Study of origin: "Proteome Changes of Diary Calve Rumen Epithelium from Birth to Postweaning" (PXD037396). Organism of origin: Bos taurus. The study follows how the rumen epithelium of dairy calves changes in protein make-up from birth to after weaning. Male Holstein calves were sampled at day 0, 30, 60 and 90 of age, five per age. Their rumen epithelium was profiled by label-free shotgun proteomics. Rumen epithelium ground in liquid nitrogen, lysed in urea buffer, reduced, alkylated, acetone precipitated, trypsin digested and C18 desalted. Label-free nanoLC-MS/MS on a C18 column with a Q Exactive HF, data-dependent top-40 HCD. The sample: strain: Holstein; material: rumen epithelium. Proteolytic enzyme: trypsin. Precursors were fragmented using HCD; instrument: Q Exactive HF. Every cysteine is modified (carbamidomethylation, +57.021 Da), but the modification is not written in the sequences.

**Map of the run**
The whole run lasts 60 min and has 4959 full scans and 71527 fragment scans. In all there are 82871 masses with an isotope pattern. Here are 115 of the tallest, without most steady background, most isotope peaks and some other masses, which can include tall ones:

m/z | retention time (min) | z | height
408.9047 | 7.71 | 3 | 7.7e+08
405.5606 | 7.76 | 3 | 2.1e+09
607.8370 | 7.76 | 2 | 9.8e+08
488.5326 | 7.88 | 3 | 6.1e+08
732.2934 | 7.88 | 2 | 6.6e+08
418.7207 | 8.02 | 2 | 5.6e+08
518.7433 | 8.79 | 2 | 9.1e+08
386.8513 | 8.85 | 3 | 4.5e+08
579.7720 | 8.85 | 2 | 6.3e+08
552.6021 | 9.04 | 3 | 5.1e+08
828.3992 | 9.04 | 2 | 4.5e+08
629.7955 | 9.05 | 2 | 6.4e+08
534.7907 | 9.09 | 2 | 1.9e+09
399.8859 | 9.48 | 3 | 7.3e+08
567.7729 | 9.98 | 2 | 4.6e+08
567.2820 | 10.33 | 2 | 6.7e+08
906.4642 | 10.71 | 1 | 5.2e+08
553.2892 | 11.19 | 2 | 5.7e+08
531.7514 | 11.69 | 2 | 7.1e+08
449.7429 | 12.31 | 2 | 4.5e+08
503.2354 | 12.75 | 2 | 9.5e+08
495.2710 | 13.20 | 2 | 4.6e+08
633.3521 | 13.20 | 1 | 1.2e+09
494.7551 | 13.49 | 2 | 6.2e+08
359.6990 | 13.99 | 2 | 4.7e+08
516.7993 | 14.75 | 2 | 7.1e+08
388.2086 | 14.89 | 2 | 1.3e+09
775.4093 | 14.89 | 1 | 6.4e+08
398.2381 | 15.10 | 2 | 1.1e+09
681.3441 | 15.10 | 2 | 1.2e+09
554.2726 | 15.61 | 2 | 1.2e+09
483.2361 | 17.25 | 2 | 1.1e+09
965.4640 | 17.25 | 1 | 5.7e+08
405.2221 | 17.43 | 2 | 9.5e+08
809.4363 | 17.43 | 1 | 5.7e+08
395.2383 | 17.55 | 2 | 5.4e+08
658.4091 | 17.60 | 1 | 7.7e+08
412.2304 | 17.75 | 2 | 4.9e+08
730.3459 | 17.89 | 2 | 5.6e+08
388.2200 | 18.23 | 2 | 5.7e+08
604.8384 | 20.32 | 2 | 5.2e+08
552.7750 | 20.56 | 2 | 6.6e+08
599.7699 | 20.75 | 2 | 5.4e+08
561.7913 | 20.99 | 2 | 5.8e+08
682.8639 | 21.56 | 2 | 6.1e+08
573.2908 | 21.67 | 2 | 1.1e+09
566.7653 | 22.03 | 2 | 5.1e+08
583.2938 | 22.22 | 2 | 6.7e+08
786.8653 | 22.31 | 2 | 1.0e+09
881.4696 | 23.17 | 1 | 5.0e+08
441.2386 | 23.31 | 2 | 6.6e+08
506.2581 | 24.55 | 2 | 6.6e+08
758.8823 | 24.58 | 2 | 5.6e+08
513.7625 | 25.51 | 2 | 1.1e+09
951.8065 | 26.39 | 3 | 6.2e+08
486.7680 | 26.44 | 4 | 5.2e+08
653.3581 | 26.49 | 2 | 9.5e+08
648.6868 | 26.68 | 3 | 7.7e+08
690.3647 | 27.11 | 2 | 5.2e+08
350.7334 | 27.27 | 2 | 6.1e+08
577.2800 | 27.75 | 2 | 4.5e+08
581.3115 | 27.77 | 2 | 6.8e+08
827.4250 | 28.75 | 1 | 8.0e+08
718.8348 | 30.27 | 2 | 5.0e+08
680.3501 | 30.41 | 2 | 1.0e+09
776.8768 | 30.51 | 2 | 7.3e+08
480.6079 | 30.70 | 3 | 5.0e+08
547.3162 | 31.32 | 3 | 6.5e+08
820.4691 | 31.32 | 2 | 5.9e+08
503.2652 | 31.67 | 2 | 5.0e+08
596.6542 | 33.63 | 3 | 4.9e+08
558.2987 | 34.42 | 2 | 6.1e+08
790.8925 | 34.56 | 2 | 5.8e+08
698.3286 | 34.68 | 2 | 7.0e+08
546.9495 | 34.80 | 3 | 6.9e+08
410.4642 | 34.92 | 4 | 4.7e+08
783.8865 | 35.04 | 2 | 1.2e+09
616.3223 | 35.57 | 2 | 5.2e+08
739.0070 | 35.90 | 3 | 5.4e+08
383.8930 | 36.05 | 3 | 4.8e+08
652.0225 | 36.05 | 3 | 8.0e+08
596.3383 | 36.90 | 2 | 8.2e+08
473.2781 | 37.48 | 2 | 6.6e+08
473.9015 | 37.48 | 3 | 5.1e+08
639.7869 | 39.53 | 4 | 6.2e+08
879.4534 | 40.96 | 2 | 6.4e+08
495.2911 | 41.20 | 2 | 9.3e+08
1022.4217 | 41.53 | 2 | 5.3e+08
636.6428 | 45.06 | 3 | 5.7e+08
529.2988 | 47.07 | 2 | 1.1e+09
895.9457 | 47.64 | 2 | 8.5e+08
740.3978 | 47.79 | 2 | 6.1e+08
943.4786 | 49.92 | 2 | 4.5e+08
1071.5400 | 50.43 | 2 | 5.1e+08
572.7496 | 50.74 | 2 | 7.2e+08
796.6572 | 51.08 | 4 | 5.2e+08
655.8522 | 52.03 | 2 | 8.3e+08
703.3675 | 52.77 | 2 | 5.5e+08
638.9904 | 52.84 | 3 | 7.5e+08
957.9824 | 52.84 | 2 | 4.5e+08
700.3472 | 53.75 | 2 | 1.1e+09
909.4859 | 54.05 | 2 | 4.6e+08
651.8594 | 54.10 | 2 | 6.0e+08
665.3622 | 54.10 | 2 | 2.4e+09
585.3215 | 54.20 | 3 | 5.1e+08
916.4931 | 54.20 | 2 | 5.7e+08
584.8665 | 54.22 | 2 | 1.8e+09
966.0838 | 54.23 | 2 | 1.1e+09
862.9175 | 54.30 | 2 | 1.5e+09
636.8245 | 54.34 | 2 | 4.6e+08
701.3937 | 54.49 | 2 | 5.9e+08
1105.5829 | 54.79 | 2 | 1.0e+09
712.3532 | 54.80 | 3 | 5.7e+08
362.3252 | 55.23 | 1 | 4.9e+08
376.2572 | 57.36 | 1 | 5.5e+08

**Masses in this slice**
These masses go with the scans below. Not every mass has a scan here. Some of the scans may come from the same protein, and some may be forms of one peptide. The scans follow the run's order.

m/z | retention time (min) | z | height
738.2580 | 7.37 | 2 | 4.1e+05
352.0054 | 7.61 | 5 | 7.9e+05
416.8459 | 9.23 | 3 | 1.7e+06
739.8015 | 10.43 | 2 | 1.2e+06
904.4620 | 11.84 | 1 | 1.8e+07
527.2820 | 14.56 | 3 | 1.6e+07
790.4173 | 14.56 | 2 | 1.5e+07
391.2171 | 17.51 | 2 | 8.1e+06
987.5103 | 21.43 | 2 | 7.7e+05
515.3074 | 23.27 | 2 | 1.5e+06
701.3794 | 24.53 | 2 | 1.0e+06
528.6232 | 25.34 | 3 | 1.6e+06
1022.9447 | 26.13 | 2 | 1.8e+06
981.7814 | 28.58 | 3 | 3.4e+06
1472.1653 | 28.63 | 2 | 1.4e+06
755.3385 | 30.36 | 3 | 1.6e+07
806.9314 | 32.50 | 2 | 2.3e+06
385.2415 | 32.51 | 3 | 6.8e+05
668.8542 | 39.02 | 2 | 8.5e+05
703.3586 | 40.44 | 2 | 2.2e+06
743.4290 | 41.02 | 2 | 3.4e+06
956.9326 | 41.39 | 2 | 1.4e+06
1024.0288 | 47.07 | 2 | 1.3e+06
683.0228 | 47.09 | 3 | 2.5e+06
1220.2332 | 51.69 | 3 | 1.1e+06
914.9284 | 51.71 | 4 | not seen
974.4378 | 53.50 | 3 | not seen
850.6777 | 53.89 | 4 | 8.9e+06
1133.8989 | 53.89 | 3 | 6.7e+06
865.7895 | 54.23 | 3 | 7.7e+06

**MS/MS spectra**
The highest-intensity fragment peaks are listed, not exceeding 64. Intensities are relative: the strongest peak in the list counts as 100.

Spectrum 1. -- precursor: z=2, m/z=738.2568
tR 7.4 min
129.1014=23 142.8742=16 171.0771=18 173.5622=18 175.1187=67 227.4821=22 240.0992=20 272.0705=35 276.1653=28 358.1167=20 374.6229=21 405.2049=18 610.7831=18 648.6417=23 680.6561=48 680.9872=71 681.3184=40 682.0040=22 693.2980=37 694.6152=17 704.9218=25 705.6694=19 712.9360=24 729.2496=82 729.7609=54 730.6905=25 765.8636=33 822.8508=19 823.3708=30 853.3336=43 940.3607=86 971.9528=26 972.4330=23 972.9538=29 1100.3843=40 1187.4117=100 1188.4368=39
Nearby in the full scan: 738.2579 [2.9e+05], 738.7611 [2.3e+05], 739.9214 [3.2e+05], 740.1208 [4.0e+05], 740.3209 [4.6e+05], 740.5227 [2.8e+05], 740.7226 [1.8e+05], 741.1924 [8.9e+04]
Peak annotations:
m/z 175.1187: y1
m/z 276.1653: y2
m/z 405.2049: y3
m/z 693.2980: y5
m/z 853.3336: y6
m/z 940.3607: y7
m/z 1100.3843: y8
m/z 1187.4117: y9
m/z 272.0705: b2-17
m/z 358.1167: b3-18
m/z 729.2496: parent-18^2+
Peptide call: QCSCSCCQETR
Confidence in the match: confident

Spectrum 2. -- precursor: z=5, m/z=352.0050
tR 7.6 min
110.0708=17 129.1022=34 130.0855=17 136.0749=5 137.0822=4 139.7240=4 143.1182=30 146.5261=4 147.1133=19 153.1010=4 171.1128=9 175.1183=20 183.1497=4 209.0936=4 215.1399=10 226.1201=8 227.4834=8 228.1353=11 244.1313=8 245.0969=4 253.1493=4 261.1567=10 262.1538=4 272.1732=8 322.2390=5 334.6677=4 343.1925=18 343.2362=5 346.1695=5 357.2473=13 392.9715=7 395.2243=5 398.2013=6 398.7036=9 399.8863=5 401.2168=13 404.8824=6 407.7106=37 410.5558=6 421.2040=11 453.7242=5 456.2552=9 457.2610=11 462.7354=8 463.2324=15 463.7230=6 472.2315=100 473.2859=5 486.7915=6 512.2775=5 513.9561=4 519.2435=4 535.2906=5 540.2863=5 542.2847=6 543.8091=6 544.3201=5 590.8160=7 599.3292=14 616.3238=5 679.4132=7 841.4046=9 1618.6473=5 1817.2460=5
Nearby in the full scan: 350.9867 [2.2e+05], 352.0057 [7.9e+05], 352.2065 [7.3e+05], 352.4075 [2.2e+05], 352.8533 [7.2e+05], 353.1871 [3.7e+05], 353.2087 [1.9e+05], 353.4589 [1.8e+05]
Peak annotations: none
Peptide call: no reliable match

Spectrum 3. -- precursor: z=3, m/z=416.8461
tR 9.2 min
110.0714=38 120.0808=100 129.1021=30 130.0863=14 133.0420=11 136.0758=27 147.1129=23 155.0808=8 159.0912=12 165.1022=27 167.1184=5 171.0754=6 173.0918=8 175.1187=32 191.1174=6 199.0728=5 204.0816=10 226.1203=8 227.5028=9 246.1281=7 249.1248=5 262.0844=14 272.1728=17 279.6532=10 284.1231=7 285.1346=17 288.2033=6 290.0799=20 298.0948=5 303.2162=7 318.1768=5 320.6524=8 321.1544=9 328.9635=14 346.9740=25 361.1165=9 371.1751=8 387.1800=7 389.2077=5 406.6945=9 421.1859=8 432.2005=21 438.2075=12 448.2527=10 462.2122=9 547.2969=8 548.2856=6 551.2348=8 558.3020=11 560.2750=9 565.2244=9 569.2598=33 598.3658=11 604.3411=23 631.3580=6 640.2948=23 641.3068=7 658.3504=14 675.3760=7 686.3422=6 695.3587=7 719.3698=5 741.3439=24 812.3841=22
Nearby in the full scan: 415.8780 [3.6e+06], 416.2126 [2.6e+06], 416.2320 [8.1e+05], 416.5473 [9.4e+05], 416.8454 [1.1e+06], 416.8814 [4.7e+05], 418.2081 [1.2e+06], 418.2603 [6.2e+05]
Peak annotations:
m/z 175.1187: y1
m/z 272.1728: y2
m/z 432.2005: y3
m/z 569.2598: y4
m/z 285.1346: y4^2+
m/z 640.2948: y5
m/z 320.6524: y5^2+
m/z 741.3439: y6
m/z 371.1751: y6^2+
m/z 812.3841: y7
m/z 406.6945: y7^2+
m/z 551.2348: y9^2+
m/z 462.2122: y8-18^2+
m/z 155.0808: internal-AT-18
m/z 173.0918: internal-AT
m/z 262.0844: internal-CE-28
m/z 290.0799: internal-CE
m/z 298.0948: internal-HC
m/z 361.1165: internal-CEA
m/z 110.0714: H immonium
m/z 120.0808: F immonium
m/z 133.0420: C(cam) immonium
Peptide call: FCEATAHCPR
Confidence in the match: confident

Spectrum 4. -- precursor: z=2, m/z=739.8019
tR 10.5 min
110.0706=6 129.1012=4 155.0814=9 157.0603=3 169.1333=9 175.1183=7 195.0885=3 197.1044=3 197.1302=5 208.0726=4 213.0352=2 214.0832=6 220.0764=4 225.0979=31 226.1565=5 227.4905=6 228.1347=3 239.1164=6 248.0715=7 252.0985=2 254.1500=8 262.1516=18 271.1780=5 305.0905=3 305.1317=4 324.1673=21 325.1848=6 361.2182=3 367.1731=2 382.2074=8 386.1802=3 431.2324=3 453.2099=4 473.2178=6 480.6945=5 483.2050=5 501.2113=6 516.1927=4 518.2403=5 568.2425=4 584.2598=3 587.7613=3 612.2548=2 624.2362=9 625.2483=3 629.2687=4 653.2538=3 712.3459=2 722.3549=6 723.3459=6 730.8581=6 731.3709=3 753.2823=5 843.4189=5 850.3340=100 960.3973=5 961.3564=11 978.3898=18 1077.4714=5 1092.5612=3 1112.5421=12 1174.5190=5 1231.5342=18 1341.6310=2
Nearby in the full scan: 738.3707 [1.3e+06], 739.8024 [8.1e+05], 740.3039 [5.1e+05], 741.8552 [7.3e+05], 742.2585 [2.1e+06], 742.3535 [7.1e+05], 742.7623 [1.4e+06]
Peak annotations:
m/z 175.1183: y1
m/z 262.1516: y2
m/z 624.2362: y5
m/z 753.2823: y6
m/z 850.3340: y7
m/z 978.3898: y8
m/z 1077.4714: y9
m/z 1174.5190: y10
m/z 587.7613: y10^2+
m/z 1231.5342: y11
m/z 248.0715: b2
m/z 305.0905: b3
m/z 501.2113: b5
m/z 629.2687: b6
m/z 961.3564: y8-17
m/z 480.6945: y8-18^2+
m/z 483.2050: b5-18
m/z 220.0764: a2
m/z 473.2178: a5
m/z 155.0814: internal-GP
m/z 228.1347: internal-VQ
m/z 254.1500: internal-GPV
m/z 325.1848: internal-PVQ
m/z 382.2074: internal-GPVQ
Peptide call: SCGPVQPESCDSR
Confidence in the match: confident

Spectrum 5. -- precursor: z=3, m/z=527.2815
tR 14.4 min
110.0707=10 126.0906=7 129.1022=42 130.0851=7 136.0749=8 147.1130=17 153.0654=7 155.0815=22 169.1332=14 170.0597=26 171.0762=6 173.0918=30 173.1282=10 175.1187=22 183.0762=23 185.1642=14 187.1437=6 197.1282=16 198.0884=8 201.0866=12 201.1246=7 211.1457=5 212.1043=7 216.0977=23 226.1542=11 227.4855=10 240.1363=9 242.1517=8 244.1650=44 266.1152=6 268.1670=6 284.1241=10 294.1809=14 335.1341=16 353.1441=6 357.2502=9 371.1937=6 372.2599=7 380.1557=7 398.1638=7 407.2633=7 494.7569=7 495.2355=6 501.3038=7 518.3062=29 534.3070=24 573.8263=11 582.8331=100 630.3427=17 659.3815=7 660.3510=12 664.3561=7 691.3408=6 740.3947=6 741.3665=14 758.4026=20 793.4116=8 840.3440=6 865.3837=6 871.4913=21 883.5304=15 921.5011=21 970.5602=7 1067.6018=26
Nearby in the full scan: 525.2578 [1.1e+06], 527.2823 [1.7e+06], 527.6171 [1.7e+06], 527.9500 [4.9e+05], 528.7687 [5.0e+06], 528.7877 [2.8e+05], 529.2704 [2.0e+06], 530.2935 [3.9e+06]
Peak annotations:
m/z 147.1130: y1
m/z 244.1650: y2
m/z 372.2599: y3
m/z 501.3038: y4
m/z 630.3427: y5
m/z 758.4026: y6
m/z 871.4913: y7
m/z 970.5602: y8
m/z 1067.6018: y9
m/z 534.3070: y9^2+
m/z 582.8331: y10^2+
m/z 201.0866: b2
m/z 129.1022: y1-18
m/z 130.0851: y1-17
m/z 226.1542: y2-18
m/z 242.1517: y4-18^2+
m/z 740.3947: y6-18
m/z 371.1937: y6-17^2+
m/z 573.8263: y10-18^2+
m/z 183.0762: b2-18
m/z 284.1241: b3-18
m/z 398.1638: b4-18
m/z 691.3408: b7-18
m/z 173.0918: a2
m/z 169.1332: internal-PV-28
m/z 197.1282: internal-PV
m/z 198.0884: internal-TN-18
m/z 212.1043: internal-NP
m/z 216.0977: internal-TN
m/z 294.1809: internal-PPV
m/z 407.2633: internal-PPVI
Peptide call: EATNPPVIQEEKPK
Confidence in the match: confident

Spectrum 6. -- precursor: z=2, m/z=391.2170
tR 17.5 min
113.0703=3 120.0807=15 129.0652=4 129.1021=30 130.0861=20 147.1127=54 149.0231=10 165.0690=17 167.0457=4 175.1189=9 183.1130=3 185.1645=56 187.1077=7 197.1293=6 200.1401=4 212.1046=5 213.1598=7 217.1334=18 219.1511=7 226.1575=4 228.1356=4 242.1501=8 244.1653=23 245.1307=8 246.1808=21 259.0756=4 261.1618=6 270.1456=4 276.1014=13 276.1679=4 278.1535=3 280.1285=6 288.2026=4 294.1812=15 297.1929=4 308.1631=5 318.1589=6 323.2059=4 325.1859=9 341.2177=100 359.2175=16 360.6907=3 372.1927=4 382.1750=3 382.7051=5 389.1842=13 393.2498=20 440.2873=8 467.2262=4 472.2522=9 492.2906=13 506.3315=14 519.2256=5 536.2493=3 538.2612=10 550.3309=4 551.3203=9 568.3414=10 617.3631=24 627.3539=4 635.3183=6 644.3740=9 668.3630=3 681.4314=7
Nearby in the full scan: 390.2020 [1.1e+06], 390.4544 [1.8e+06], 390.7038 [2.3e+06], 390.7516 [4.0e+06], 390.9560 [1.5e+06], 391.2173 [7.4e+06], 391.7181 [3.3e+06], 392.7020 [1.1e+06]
Peak annotations:
m/z 147.1127: y1
m/z 294.1812: y2
m/z 393.2498: y3
m/z 245.1307: b2
m/z 389.1842: b4
m/z 635.3183: b6
m/z 129.1021: y1-18
m/z 130.0861: y1-17
m/z 276.1679: y2-18
m/z 217.1334: a2
m/z 382.7051: parent-17^2+
m/z 276.1014: internal-MSG
m/z 120.0807: F immonium
Peptide call: LMSGVFK
Confidence in the match: likely
Likely co-fragmented peptide: VIQVPPK, 2+, precursor 390.75. Ions: b2 213.1598, y2 244.1653, b3 341.2177, b4 440.2873, y5 568.3414, y6 681.4314

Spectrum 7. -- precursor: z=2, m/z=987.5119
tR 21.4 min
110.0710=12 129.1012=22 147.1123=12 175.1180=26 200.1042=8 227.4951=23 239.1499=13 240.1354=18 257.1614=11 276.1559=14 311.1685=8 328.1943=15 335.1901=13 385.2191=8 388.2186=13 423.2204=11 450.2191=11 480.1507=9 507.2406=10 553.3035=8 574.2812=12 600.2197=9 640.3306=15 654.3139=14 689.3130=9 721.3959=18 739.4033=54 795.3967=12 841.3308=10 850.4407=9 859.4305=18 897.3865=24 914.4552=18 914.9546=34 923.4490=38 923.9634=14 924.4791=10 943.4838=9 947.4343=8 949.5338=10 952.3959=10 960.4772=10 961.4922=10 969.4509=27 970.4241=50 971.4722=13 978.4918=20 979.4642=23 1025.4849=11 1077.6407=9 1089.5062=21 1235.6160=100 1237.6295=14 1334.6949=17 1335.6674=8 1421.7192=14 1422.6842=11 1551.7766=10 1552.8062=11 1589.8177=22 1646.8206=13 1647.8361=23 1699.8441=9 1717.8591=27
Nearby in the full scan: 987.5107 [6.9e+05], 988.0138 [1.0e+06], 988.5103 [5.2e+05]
Peak annotations:
m/z 147.1123: y1
m/z 276.1559: y2
m/z 423.2204: y3
m/z 897.3865: y7
m/z 1025.4849: y8
m/z 1235.6160: y10
m/z 1334.6949: y11
m/z 1421.7192: y12
m/z 1589.8177: y14
m/z 795.3967: y14^2+
m/z 1646.8206: y15
m/z 1717.8591: y16
m/z 859.4305: y16^2+
m/z 923.4490: y17^2+
m/z 257.1614: b2
m/z 328.1943: b3
m/z 385.2191: b4
m/z 553.3035: b6
m/z 640.3306: b7
m/z 739.4033: b8
m/z 949.5338: b10
m/z 1077.6407: b11
m/z 1551.7766: b15
m/z 914.4552: b17^2+
m/z 129.1012: y1-18
m/z 1699.8441: y16-18
m/z 850.4407: y16-18^2+
m/z 914.9546: y17-17^2+
m/z 239.1499: b2-18
m/z 240.1354: b2-17
m/z 311.1685: b3-17
m/z 721.3959: b8-18
m/z 978.4918: parent-18^2+
m/z 200.1042: internal-QA
m/z 1647.8361: y15 13C
Peptide call: KQAGPASVPLKSEEEFEK
Confidence in the match: confident

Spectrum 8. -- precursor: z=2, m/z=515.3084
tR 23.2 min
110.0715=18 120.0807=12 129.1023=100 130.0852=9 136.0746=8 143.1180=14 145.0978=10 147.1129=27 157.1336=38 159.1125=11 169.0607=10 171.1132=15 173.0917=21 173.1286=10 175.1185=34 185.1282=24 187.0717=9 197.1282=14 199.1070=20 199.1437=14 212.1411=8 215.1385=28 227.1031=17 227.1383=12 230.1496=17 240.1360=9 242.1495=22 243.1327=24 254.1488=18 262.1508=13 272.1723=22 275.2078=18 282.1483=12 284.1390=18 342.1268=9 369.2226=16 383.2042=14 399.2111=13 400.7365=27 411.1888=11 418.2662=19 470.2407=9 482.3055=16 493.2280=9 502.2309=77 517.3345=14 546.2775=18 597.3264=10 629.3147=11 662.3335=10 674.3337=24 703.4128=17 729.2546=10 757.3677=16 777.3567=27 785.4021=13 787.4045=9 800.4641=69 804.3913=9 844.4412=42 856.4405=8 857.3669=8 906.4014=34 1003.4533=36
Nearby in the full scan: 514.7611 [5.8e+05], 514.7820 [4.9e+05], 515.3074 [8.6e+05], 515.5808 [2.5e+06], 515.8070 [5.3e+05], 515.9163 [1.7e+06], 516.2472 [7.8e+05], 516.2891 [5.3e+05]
Peak annotations:
m/z 147.1129: y1
m/z 418.2662: y4
m/z 517.3345: y5
m/z 703.4128: y6
m/z 800.4641: y7
m/z 400.7365: y7^2+
m/z 230.1496: b2
m/z 129.1023: y1-18
m/z 130.0852: y1-17
m/z 212.1411: b2-18
Peptide call: TKPWVSLAK
Confidence in the match: confident

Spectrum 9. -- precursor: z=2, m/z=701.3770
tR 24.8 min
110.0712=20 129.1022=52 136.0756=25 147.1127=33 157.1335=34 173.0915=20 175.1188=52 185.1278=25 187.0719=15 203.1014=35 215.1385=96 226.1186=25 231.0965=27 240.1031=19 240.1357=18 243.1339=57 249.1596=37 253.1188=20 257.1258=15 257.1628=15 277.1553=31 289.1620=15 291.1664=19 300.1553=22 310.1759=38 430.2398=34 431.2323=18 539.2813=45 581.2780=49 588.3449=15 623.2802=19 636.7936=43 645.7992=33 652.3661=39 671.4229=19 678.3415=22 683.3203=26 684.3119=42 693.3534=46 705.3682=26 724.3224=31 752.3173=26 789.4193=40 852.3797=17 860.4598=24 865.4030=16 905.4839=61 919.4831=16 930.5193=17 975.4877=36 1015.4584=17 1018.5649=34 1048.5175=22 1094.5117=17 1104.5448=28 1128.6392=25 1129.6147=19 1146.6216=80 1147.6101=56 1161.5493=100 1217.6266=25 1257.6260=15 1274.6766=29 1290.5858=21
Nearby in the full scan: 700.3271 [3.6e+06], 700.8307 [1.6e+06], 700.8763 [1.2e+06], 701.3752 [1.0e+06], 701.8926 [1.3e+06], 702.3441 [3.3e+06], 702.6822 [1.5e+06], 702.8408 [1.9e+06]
Peak annotations:
m/z 175.1188: y1
m/z 430.2398: y4
m/z 671.4229: y6
m/z 1128.6392: y10
Peptide call: LCTENLLKPGTR
Confidence in the match: likely

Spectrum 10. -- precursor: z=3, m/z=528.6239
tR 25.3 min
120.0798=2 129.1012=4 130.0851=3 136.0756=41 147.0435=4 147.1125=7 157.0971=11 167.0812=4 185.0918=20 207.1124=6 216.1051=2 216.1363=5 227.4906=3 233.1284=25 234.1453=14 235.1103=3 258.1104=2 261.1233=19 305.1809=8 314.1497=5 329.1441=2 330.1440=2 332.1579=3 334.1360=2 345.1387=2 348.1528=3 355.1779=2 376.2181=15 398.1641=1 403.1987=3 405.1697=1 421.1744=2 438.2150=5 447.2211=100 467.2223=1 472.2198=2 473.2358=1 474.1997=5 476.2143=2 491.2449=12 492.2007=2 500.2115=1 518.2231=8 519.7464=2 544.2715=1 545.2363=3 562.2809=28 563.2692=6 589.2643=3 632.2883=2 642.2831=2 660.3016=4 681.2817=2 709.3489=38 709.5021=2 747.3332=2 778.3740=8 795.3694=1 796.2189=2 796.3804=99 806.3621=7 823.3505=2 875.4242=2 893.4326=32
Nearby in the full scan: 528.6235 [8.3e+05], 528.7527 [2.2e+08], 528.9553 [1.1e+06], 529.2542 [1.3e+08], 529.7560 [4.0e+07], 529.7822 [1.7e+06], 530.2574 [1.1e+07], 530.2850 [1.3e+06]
Peak annotations: none
Peptide call: not identified
Some peaks fit a peptide that may have been co-isolated: YPSFADAASK, 2+, precursor 528.75. Ions: y1 147.1125, y2 234.1453, b2 261.1233, y3 305.1809, b3 348.1528, y4 376.2181, y5 491.2449, y6 562.2809, y7 709.3489, y8 796.3804, y9 893.4326

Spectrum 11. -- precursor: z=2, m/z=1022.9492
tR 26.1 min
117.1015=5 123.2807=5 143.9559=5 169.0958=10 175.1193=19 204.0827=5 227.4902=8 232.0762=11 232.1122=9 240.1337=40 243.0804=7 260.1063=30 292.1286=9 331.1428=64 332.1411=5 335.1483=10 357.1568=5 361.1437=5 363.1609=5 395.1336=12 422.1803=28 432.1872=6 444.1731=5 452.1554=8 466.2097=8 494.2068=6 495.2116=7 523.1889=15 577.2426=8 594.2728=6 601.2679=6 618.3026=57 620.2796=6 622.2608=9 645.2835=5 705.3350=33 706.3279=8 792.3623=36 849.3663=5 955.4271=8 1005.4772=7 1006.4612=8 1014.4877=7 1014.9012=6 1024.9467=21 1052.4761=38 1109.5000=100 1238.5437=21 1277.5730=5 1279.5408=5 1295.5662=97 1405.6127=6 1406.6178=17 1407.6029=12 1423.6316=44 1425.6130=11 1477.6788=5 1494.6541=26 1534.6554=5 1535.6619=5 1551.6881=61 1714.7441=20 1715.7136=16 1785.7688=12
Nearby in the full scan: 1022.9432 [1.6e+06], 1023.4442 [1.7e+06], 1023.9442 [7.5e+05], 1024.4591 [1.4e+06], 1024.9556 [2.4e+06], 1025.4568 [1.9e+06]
Peak annotations:
m/z 175.1193: y1
m/z 335.1483: y2
m/z 422.1803: y3
m/z 618.3026: y5
m/z 705.3350: y6
m/z 792.3623: y7
m/z 955.4271: y8
m/z 1052.4761: y9
m/z 1109.5000: y10
m/z 1238.5437: y11
m/z 1295.5662: y12
m/z 1423.6316: y13
m/z 1494.6541: y14
m/z 1551.6881: y15
m/z 1714.7441: y16
m/z 1785.7688: y17
m/z 260.1063: b2
m/z 331.1428: b3
m/z 494.2068: b4
m/z 622.2608: b6
m/z 601.2679: y5-17
m/z 1277.5730: y12-18
m/z 1405.6127: y13-18
m/z 1406.6178: y13-17
m/z 1534.6554: y15-17
m/z 849.3663: y16-17^2+
m/z 232.1122: a2
m/z 466.2097: a4
m/z 594.2728: a6
m/z 232.0762: internal-CA
m/z 292.1286: internal-AYG
m/z 452.1554: internal-CAYG
m/z 1535.6619: y15-17 13C
Peptide call: VCAYGAQGEGPYSSPVSCR
Confidence in the match: confident

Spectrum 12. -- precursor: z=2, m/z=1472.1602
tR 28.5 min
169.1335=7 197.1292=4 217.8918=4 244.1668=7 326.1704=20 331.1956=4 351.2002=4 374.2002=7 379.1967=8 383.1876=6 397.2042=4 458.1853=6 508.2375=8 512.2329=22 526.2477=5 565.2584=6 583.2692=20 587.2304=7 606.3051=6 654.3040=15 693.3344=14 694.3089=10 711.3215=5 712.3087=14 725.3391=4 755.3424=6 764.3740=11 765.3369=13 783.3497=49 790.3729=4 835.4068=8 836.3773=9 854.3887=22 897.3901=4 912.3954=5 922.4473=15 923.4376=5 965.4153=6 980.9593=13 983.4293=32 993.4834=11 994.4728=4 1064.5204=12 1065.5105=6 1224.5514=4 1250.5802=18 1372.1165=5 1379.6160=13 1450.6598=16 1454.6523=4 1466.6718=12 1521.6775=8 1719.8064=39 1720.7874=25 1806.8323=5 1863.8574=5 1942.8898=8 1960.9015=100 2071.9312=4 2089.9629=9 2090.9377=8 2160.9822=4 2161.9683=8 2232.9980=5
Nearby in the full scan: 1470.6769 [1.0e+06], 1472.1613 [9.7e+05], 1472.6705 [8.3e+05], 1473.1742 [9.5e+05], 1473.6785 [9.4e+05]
Peak annotations:
m/z 244.1668: y2
m/z 331.1956: y3
m/z 606.3051: y6
m/z 693.3344: y7
m/z 764.3740: y8
m/z 835.4068: y9
m/z 922.4473: y10
m/z 993.4834: y11
m/z 1064.5204: y12
m/z 1250.5802: y14
m/z 1379.6160: y15
m/z 1450.6598: y16
m/z 1521.6775: y17
m/z 1719.8064: y19
m/z 1806.8323: y20
m/z 1863.8574: y21
m/z 1960.9015: y22
m/z 980.9593: y22^2+
m/z 2089.9629: y23
m/z 2160.9822: y24
m/z 1372.1165: y30^2+
m/z 397.2042: b4
m/z 526.2477: b5
m/z 583.2692: b6
m/z 712.3087: b7
m/z 783.3497: b8
m/z 854.3887: b9
m/z 983.4293: b10
m/z 1224.5514: b13
m/z 923.4376: y21-18^2+
m/z 1942.8898: y22-18
m/z 2071.9312: y23-18
m/z 379.1967: b4-18
m/z 508.2375: b5-18
m/z 565.2584: b6-18
m/z 694.3089: b7-18
m/z 765.3369: b8-18
m/z 836.3773: b9-18
m/z 965.4153: b10-18
m/z 2090.9377: b23-18
m/z 2161.9683: b24-18
m/z 2232.9980: b25-18
m/z 169.1335: internal-PV-28
m/z 197.1292: internal-PV
m/z 326.1704: internal-PVE
m/z 512.2329: internal-PVEGE
Peptide call: EAPVEGEAAEPGSPTAAEGEAASAASSTSSPK
Confidence in the match: confident

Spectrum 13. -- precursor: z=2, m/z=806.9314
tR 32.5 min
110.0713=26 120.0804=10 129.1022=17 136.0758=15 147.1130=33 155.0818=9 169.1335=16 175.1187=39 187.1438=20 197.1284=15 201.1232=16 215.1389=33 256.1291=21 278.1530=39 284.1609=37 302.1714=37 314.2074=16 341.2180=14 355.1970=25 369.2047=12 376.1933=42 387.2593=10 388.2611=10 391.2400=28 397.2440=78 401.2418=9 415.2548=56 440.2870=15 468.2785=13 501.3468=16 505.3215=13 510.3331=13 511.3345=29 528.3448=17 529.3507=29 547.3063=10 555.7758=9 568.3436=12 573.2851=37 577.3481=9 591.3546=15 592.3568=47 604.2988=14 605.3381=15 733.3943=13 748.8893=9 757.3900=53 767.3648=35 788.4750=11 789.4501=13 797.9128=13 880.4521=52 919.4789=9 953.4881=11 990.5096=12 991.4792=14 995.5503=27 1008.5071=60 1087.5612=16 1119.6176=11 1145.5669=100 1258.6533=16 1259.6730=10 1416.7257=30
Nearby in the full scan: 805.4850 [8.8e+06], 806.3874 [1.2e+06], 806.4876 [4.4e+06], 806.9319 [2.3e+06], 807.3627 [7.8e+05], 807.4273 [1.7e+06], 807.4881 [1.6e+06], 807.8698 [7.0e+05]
Peak annotations:
m/z 175.1187: y1
m/z 376.1933: y3
m/z 604.2988: y5
m/z 767.3648: y6
m/z 880.4521: y7
m/z 1008.5071: y8
m/z 1145.5669: y9
m/z 573.2851: y9^2+
m/z 1258.6533: y10
m/z 1416.7257: y12
m/z 757.3900: y13^2+
m/z 197.1284: b2
m/z 284.1609: b3
m/z 355.1970: b4
m/z 468.2785: b5
m/z 605.3381: b6
m/z 733.3943: b7
m/z 990.5096: y8-18
m/z 991.4792: y8-17
m/z 169.1335: a2
m/z 440.2870: a5
m/z 577.3481: a6
m/z 797.9128: parent-18^2+
m/z 256.1291: internal-PSA
m/z 110.0713: H immonium
m/z 136.0758: Y immonium
Peptide call: VPSAIHQLYLDSNR
Confidence in the match: probable

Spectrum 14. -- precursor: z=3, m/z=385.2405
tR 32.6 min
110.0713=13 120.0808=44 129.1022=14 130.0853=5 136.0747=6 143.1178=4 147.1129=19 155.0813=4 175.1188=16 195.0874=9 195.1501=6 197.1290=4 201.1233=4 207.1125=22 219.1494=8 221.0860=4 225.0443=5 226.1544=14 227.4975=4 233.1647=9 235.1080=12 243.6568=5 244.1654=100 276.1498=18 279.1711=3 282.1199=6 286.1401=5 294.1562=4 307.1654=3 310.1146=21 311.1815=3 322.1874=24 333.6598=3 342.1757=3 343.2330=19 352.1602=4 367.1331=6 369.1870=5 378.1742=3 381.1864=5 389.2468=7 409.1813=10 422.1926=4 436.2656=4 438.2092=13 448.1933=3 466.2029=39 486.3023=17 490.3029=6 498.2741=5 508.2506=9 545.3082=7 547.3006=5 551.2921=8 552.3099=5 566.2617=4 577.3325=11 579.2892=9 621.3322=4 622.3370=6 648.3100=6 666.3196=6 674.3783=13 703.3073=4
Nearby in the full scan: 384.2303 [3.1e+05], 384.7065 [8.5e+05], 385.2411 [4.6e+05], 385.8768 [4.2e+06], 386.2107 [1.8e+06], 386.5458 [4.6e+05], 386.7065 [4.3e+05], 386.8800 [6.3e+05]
Peak annotations: none
Peptide call: not identified

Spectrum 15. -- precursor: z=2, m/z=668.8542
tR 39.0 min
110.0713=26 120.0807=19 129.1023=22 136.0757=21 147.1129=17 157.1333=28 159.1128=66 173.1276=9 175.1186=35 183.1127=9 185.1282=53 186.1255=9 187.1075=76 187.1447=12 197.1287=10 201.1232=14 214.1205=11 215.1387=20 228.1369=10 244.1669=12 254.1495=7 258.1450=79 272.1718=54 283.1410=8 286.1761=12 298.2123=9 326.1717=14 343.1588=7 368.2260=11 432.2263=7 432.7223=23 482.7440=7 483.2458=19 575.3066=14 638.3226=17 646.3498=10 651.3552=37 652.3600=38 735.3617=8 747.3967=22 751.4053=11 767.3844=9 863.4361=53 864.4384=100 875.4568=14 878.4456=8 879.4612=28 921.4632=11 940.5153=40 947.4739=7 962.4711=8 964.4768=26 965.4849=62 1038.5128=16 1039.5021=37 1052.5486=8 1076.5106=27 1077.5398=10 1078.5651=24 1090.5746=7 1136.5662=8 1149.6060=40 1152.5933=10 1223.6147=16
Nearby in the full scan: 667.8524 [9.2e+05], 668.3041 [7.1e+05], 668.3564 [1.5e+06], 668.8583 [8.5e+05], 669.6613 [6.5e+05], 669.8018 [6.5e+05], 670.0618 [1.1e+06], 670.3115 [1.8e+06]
Peak annotations:
m/z 175.1186: y1
m/z 638.3226: y5
m/z 751.4053: y6
m/z 879.4612: y8
m/z 1039.5021: y9
m/z 1152.5933: y10
m/z 1223.6147: y11
m/z 185.1282: b2
m/z 298.2123: b3
m/z 157.1333: a2
m/z 136.0757: Y immonium
Peptide call: IAICGAISVYNR
Confidence in the match: confident

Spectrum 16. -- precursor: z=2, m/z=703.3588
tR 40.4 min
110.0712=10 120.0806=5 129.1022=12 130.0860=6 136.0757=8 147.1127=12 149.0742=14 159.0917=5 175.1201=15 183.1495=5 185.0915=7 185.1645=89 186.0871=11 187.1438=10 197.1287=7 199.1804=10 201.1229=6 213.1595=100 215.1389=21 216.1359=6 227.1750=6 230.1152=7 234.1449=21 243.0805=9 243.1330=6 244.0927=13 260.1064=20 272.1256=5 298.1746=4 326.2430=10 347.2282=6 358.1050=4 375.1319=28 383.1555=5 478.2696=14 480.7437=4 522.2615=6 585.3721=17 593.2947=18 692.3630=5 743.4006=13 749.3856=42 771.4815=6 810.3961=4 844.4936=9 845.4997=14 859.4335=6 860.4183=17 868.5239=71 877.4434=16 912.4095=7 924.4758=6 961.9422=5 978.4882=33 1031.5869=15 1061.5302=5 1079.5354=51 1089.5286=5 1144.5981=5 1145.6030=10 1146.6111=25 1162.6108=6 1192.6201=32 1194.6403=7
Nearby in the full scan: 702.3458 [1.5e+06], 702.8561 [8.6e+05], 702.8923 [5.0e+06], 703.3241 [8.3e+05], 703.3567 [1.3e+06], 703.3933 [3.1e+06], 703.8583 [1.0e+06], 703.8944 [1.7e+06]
Peak annotations:
m/z 175.1201: y1
m/z 585.3721: y5
m/z 771.4815: y7
m/z 868.5239: y8
m/z 1031.5869: y9
m/z 1146.6111: y10
m/z 260.1064: b2
m/z 375.1319: b3
m/z 243.0805: b2-17
m/z 358.1050: b3-17
m/z 298.1746: internal-VPT
m/z 136.0757: Y immonium
Peptide call: MQDYPSVPTLVR
Confidence in the match: confident

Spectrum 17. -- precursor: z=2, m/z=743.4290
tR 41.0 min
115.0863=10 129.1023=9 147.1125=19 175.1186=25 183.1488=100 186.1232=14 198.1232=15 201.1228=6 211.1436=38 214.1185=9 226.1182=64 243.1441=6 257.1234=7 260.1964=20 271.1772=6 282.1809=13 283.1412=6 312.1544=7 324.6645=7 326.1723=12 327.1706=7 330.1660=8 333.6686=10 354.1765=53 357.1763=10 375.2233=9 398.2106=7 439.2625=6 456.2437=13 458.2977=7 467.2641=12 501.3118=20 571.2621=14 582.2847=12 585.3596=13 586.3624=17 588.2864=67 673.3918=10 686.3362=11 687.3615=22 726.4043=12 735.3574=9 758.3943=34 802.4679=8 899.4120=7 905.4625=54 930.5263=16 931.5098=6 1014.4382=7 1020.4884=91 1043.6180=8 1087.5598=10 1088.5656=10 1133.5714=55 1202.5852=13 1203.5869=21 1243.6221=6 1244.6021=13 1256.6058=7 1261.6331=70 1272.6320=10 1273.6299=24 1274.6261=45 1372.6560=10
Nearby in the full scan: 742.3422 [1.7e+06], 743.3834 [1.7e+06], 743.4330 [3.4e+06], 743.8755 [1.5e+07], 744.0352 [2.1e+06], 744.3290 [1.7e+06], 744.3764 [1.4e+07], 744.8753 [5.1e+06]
Peak annotations:
m/z 147.1125: y1
m/z 458.2977: y4
m/z 802.4679: y8
m/z 930.5263: y10
m/z 1043.6180: y11
m/z 201.1228: b2
m/z 330.1660: b3
m/z 129.1023: y1-18
m/z 312.1544: b3-18
Peptide call: ISEILGAGTVSPLTK
Confidence in the match: probable

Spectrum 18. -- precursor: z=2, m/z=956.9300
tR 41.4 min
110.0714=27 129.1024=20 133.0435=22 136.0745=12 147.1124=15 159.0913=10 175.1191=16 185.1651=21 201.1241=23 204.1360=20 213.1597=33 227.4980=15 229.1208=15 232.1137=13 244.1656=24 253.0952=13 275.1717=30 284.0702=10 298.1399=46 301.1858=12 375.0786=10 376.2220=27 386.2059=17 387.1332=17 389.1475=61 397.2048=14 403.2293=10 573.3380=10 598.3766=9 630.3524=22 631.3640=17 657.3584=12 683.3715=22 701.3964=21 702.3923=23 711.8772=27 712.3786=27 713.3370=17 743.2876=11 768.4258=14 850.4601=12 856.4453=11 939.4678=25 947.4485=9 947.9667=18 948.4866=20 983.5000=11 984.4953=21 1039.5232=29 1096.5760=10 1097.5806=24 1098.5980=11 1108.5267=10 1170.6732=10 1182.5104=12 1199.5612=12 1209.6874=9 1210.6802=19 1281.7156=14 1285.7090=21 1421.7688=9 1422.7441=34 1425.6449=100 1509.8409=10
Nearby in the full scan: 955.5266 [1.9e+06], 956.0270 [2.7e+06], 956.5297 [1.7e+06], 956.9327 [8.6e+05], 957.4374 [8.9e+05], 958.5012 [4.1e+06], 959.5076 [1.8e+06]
Peak annotations:
m/z 147.1124: y1
m/z 244.1656: y2
m/z 683.3715: y7
m/z 1039.5232: y10
m/z 1199.5612: y11
m/z 1425.6449: y13
m/z 713.3370: y13^2+
m/z 229.1208: b2
m/z 389.1475: b3
m/z 129.1024: y1-18
m/z 1182.5104: y11-17
m/z 201.1241: a2
m/z 387.1332: internal-PEC
m/z 743.2876: internal-PECPCV
m/z 133.0435: C(cam) immonium
Peptide call: DICVPECPCVGPDGLPK
Confidence in the match: confident

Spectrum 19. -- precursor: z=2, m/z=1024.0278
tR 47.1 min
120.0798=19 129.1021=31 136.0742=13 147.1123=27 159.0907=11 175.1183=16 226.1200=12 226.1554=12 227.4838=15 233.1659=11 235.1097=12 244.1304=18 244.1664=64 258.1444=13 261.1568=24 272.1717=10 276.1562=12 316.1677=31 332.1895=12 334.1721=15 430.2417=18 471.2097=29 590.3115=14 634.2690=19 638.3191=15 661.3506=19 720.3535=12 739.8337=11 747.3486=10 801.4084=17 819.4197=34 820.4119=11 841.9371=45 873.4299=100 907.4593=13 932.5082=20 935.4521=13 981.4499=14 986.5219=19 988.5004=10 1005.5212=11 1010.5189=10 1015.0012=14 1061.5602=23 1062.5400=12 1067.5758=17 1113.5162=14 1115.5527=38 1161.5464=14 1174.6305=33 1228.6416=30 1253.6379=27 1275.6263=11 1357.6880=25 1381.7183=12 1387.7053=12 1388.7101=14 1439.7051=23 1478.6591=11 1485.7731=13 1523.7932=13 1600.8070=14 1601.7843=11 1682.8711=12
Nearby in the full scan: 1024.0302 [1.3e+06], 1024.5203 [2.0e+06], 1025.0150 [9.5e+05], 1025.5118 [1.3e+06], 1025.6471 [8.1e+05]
Peak annotations:
m/z 147.1123: y1
m/z 276.1562: y2
m/z 590.3115: y5
m/z 661.3506: y6
m/z 873.4299: y8
m/z 986.5219: y9
m/z 1115.5527: y10
m/z 1228.6416: y11
m/z 1357.6880: y12
m/z 1485.7731: y13
m/z 1600.8070: y14
m/z 334.1721: b3
m/z 819.4197: b7
m/z 932.5082: b8
m/z 1061.5602: b9
m/z 1174.6305: b10
m/z 129.1021: y1-18
m/z 258.1444: y2-18
m/z 316.1677: b3-18
m/z 801.4084: b7-18
m/z 235.1097: internal-SF
m/z 244.1304: internal-DK
m/z 120.0798: F immonium
Peptide call: VSFLDKEIEIPDASQVEK
Confidence in the match: confident

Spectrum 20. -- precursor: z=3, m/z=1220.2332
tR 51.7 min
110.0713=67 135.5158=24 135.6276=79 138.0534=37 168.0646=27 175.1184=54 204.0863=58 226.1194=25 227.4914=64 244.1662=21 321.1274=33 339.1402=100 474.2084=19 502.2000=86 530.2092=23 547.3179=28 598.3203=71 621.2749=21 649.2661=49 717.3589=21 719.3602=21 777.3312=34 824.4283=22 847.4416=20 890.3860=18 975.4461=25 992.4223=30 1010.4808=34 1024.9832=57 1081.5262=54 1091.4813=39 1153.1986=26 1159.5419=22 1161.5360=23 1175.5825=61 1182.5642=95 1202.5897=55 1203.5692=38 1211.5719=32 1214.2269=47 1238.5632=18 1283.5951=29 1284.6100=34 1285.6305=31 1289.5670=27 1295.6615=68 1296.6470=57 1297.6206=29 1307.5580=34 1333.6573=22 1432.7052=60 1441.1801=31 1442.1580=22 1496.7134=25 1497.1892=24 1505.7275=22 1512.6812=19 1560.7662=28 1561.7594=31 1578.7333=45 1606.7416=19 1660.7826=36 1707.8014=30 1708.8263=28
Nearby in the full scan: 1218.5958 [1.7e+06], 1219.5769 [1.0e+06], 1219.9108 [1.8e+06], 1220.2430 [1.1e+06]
Peak annotations:
m/z 175.1184: y1
m/z 719.3602: y6
m/z 847.4416: y7
m/z 1010.4808: y8
m/z 1081.5262: y9
m/z 1182.5642: y10
m/z 1295.6615: y11
m/z 1432.7052: y12
m/z 1560.7662: y13
m/z 1175.5825: y20^2+
m/z 1283.5951: y22^2+
m/z 339.1402: b3
m/z 502.2000: b4
m/z 649.2661: b5
m/z 777.3312: b6
m/z 992.4223: b8
m/z 1091.4813: b9
m/z 1307.5580: b11
m/z 975.4461: b17^2+
m/z 321.1274: b3-18
m/z 1289.5670: b11-18
m/z 474.2084: a4
m/z 621.2749: a5
m/z 530.2092: internal-PSTDE
m/z 110.0713: H immonium
m/z 1561.7594: y13 13C
Peptide call: SNHYFQSQVSEPSTDEIFQHLTAYQQEVSTR with an M+2 precursor
Confidence in the match: probable
Next best: SNHYFQSQVSEPSTDEIFQ[Deamidated]HLTAYQQEVSTR with an M+1 precursor (unlikely)

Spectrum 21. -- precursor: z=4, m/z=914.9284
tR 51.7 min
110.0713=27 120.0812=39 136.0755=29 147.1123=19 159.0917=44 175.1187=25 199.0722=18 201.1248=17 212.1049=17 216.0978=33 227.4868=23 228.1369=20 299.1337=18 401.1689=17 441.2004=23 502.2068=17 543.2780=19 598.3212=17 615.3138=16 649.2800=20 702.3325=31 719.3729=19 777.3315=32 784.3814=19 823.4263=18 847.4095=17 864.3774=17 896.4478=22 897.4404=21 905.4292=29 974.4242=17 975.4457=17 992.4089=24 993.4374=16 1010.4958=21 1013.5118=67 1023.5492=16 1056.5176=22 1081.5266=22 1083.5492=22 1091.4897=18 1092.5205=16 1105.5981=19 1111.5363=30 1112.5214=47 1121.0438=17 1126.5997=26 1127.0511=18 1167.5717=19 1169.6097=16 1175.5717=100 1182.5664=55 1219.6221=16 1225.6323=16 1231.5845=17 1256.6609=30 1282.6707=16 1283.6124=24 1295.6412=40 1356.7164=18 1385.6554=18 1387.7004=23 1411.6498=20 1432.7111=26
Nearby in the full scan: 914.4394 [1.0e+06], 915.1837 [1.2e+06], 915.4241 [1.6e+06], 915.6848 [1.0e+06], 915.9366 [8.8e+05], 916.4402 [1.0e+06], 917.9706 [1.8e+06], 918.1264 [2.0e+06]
Peak annotations:
m/z 175.1187: y1
m/z 719.3729: y6
m/z 1010.4958: y8
m/z 1081.5266: y9
m/z 1182.5664: y10
m/z 1295.6412: y11
m/z 1432.7111: y12
m/z 1127.0511: y19^2+
m/z 1175.5717: y20^2+
m/z 1283.6124: y22^2+
m/z 502.2068: b4
m/z 649.2800: b5
m/z 777.3315: b6
m/z 864.3774: b7
m/z 992.4089: b8
m/z 1091.4897: b9
m/z 975.4457: b17^2+
m/z 702.3325: y6-17
m/z 1231.5845: y21-17^2+
m/z 974.4242: b8-18
m/z 216.0978: internal-QS
m/z 228.1369: internal-QV
m/z 401.1689: internal-SEPS
m/z 110.0713: H immonium
m/z 120.0812: F immonium
m/z 136.0755: Y immonium
Peptide call: SNHYFQSQVSEPSTDEIFQHLTAYQQEVSTR
Confidence in the match: confident

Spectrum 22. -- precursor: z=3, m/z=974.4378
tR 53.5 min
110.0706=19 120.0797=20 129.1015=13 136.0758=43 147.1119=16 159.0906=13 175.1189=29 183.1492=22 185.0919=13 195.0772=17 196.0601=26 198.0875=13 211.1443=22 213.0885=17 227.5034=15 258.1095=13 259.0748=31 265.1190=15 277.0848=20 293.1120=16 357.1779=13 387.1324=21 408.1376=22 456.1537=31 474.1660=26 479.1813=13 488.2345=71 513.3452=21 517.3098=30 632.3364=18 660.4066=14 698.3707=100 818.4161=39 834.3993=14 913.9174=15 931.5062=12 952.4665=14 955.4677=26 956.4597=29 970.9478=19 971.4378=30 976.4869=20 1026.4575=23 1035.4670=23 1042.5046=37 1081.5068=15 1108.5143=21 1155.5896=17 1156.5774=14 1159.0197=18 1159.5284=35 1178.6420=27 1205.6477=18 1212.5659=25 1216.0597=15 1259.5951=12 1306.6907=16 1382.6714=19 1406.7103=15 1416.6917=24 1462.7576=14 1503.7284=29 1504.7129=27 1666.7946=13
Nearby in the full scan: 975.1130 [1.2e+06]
Peak annotations:
m/z 175.1189: y1
m/z 517.3098: y4
m/z 632.3364: y5
m/z 818.4161: y6
m/z 955.4677: y7
m/z 1042.5046: y8
m/z 1155.5896: y9
m/z 1416.6917: y12
m/z 1503.7284: y13
m/z 1666.7946: y14
m/z 913.9174: y15^2+
m/z 970.9478: y16^2+
m/z 1159.0197: y19^2+
m/z 277.0848: b2
m/z 1026.4575: y17-17^2+
m/z 213.0885: b2-64
m/z 259.0748: b2-18
m/z 387.1324: b3-18
m/z 474.1660: b4-18
m/z 357.1779: internal-DQL
m/z 110.0706: H immonium
m/z 120.0797: F immonium
m/z 136.0758: Y immonium
m/z 159.0906: W immonium
m/z 1159.5284: y19^2+ 13C
Peptide call: EM[Oxidation]QSLTFQNCYSGGFLSHWDQLTR
Confidence in the match: confident

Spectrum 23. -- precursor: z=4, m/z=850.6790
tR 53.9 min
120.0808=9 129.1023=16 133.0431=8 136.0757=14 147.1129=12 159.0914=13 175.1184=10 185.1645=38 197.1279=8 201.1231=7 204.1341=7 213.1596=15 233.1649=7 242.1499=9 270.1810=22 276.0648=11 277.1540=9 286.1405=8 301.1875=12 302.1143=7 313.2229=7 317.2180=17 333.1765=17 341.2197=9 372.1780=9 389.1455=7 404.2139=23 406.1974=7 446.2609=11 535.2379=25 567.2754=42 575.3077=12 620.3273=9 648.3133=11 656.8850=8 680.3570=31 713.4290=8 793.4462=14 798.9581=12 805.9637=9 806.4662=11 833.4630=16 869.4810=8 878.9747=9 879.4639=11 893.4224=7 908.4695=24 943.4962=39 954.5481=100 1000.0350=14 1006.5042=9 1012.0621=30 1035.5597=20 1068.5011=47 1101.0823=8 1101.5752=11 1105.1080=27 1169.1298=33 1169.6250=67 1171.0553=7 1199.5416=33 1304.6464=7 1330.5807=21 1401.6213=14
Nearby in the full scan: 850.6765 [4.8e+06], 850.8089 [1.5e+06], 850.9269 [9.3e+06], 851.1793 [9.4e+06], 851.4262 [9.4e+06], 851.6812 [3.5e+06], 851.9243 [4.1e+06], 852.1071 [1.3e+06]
Peak annotations:
m/z 147.1129: y1
m/z 333.1765: y3
m/z 404.2139: y4
m/z 567.2754: y5
m/z 680.3570: y6
m/z 793.4462: y7
m/z 908.4695: y8
m/z 1068.5011: y9
m/z 1199.5416: y10
m/z 1330.5807: y11
m/z 1401.6213: y12
m/z 341.2197: b10^3+
m/z 656.8850: b13^2+
m/z 713.4290: b14^2+
m/z 798.9581: b17^2+
m/z 878.9747: b18^2+
m/z 943.4962: b19^2+
m/z 1000.0350: b20^2+
m/z 1035.5597: b21^2+
m/z 1101.0823: b22^2+
m/z 129.1023: y1-18
m/z 242.1499: internal-AAV
m/z 286.1405: internal-AVN[Deamidated]
m/z 133.0431: C(cam) immonium
m/z 136.0757: Y immonium
m/z 1101.5752: b22^2+ 13C
Peptide call: VKKPVIAAVN[Deamidated]GYALGGGCELAMMCDIIYAGEK
Confidence in the match: probable

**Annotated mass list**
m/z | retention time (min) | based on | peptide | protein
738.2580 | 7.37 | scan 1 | QCSCSCCQETR | MUC5B
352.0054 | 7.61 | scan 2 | unknown | -
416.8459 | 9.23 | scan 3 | FCEATAHCPR | MUC5B
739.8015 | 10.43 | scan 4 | SCGPVQPESCDSR | MUC5B
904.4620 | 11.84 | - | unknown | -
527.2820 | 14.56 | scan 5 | EATNPPVIQEEKPK | PDIA3
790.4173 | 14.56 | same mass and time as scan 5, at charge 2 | EATNPPVIQEEKPK | PDIA3
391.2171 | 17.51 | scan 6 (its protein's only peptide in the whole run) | LMSGVFK (uncertain) | TEX101, if the peptide is right (rests on one peptide)
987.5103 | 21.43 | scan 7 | KQAGPASVPLKSEEEFEK | PDIA3
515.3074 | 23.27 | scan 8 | TKPWVSLAK | PHGDH
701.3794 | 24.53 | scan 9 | LCTENLLKPGTR (uncertain) | ITGB4, if the peptide is right
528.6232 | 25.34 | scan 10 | unknown | -
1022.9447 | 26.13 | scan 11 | VCAYGAQGEGPYSSPVSCR | ITGB4
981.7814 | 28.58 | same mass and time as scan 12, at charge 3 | EAPVEGEAAEPGSPTAAEGEAASAASSTSSPK | MARCKS
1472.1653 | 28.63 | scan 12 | EAPVEGEAAEPGSPTAAEGEAASAASSTSSPK | MARCKS
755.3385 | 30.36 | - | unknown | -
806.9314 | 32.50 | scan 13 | VPSAIHQLYLDSNR | PRELP
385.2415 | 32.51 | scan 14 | unknown | -
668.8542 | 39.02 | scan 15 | IAICGAISVYNR | PTGR1
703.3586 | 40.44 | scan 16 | MQDYPSVPTLVR | ITGB4
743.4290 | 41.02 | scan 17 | ISEILGAGTVSPLTK | SERPINB8
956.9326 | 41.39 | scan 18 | DICVPECPCVGPDGLPK | MUC5B
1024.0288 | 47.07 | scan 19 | VSFLDKEIEIPDASQVEK | MX1
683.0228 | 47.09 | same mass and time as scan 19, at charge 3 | VSFLDKEIEIPDASQVEK | MX1
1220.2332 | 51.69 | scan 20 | SNHYFQSQVSEPSTDEIFQHLTAYQQEVSTR with an M+2 precursor | MX1
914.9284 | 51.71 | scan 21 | SNHYFQSQVSEPSTDEIFQHLTAYQQEVSTR | MX1
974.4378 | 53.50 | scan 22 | EM[Oxidation]QSLTFQNCYSGGFLSHWDQLTR | ECHS1
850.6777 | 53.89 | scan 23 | VKKPVIAAVN[Deamidated]GYALGGGCELAMMCDIIYAGEK | ECHS1
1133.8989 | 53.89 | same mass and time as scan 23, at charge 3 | VKKPVIAAVN[Deamidated]GYALGGGCELAMMCDIIYAGEK | ECHS1
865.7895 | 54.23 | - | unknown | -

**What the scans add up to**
- Scans 1, 3, 4 and 18: 4 peptides of Mucin 5B, oligomeric mucus/gel-forming (MUC5B, A0AAA9S694). These scans cover residues 3985-3994, 4224-4236, 4263-4279 and 4558-4568 of its 4622 residues.
- Scans 5 and 7: 2 peptides of Protein disulfide-isomerase A3 (PDIA3, P38657). These scans cover residues 130-147 and 483-496 of its 505 residues.
- Scans 11 and 16: 2 peptides of Integrin beta (ITGB4, E1B864). These scans cover residues 301-312 and 1197-1215 of its 1814 residues. Scan 9 may belong here too.
- Scans 19, 20 and 21: 2 peptides of Interferon-induced GTP-binding protein Mx1 (MX1, P79135). These scans cover residues 113-130 and 547-577 of its 648 residues.
- Scans 22 and 23: 2 peptides of Enoyl-CoA hydratase, mitochondrial (ECHS1, Q58DM8). These scans cover residues 102-157 of its 290 residues.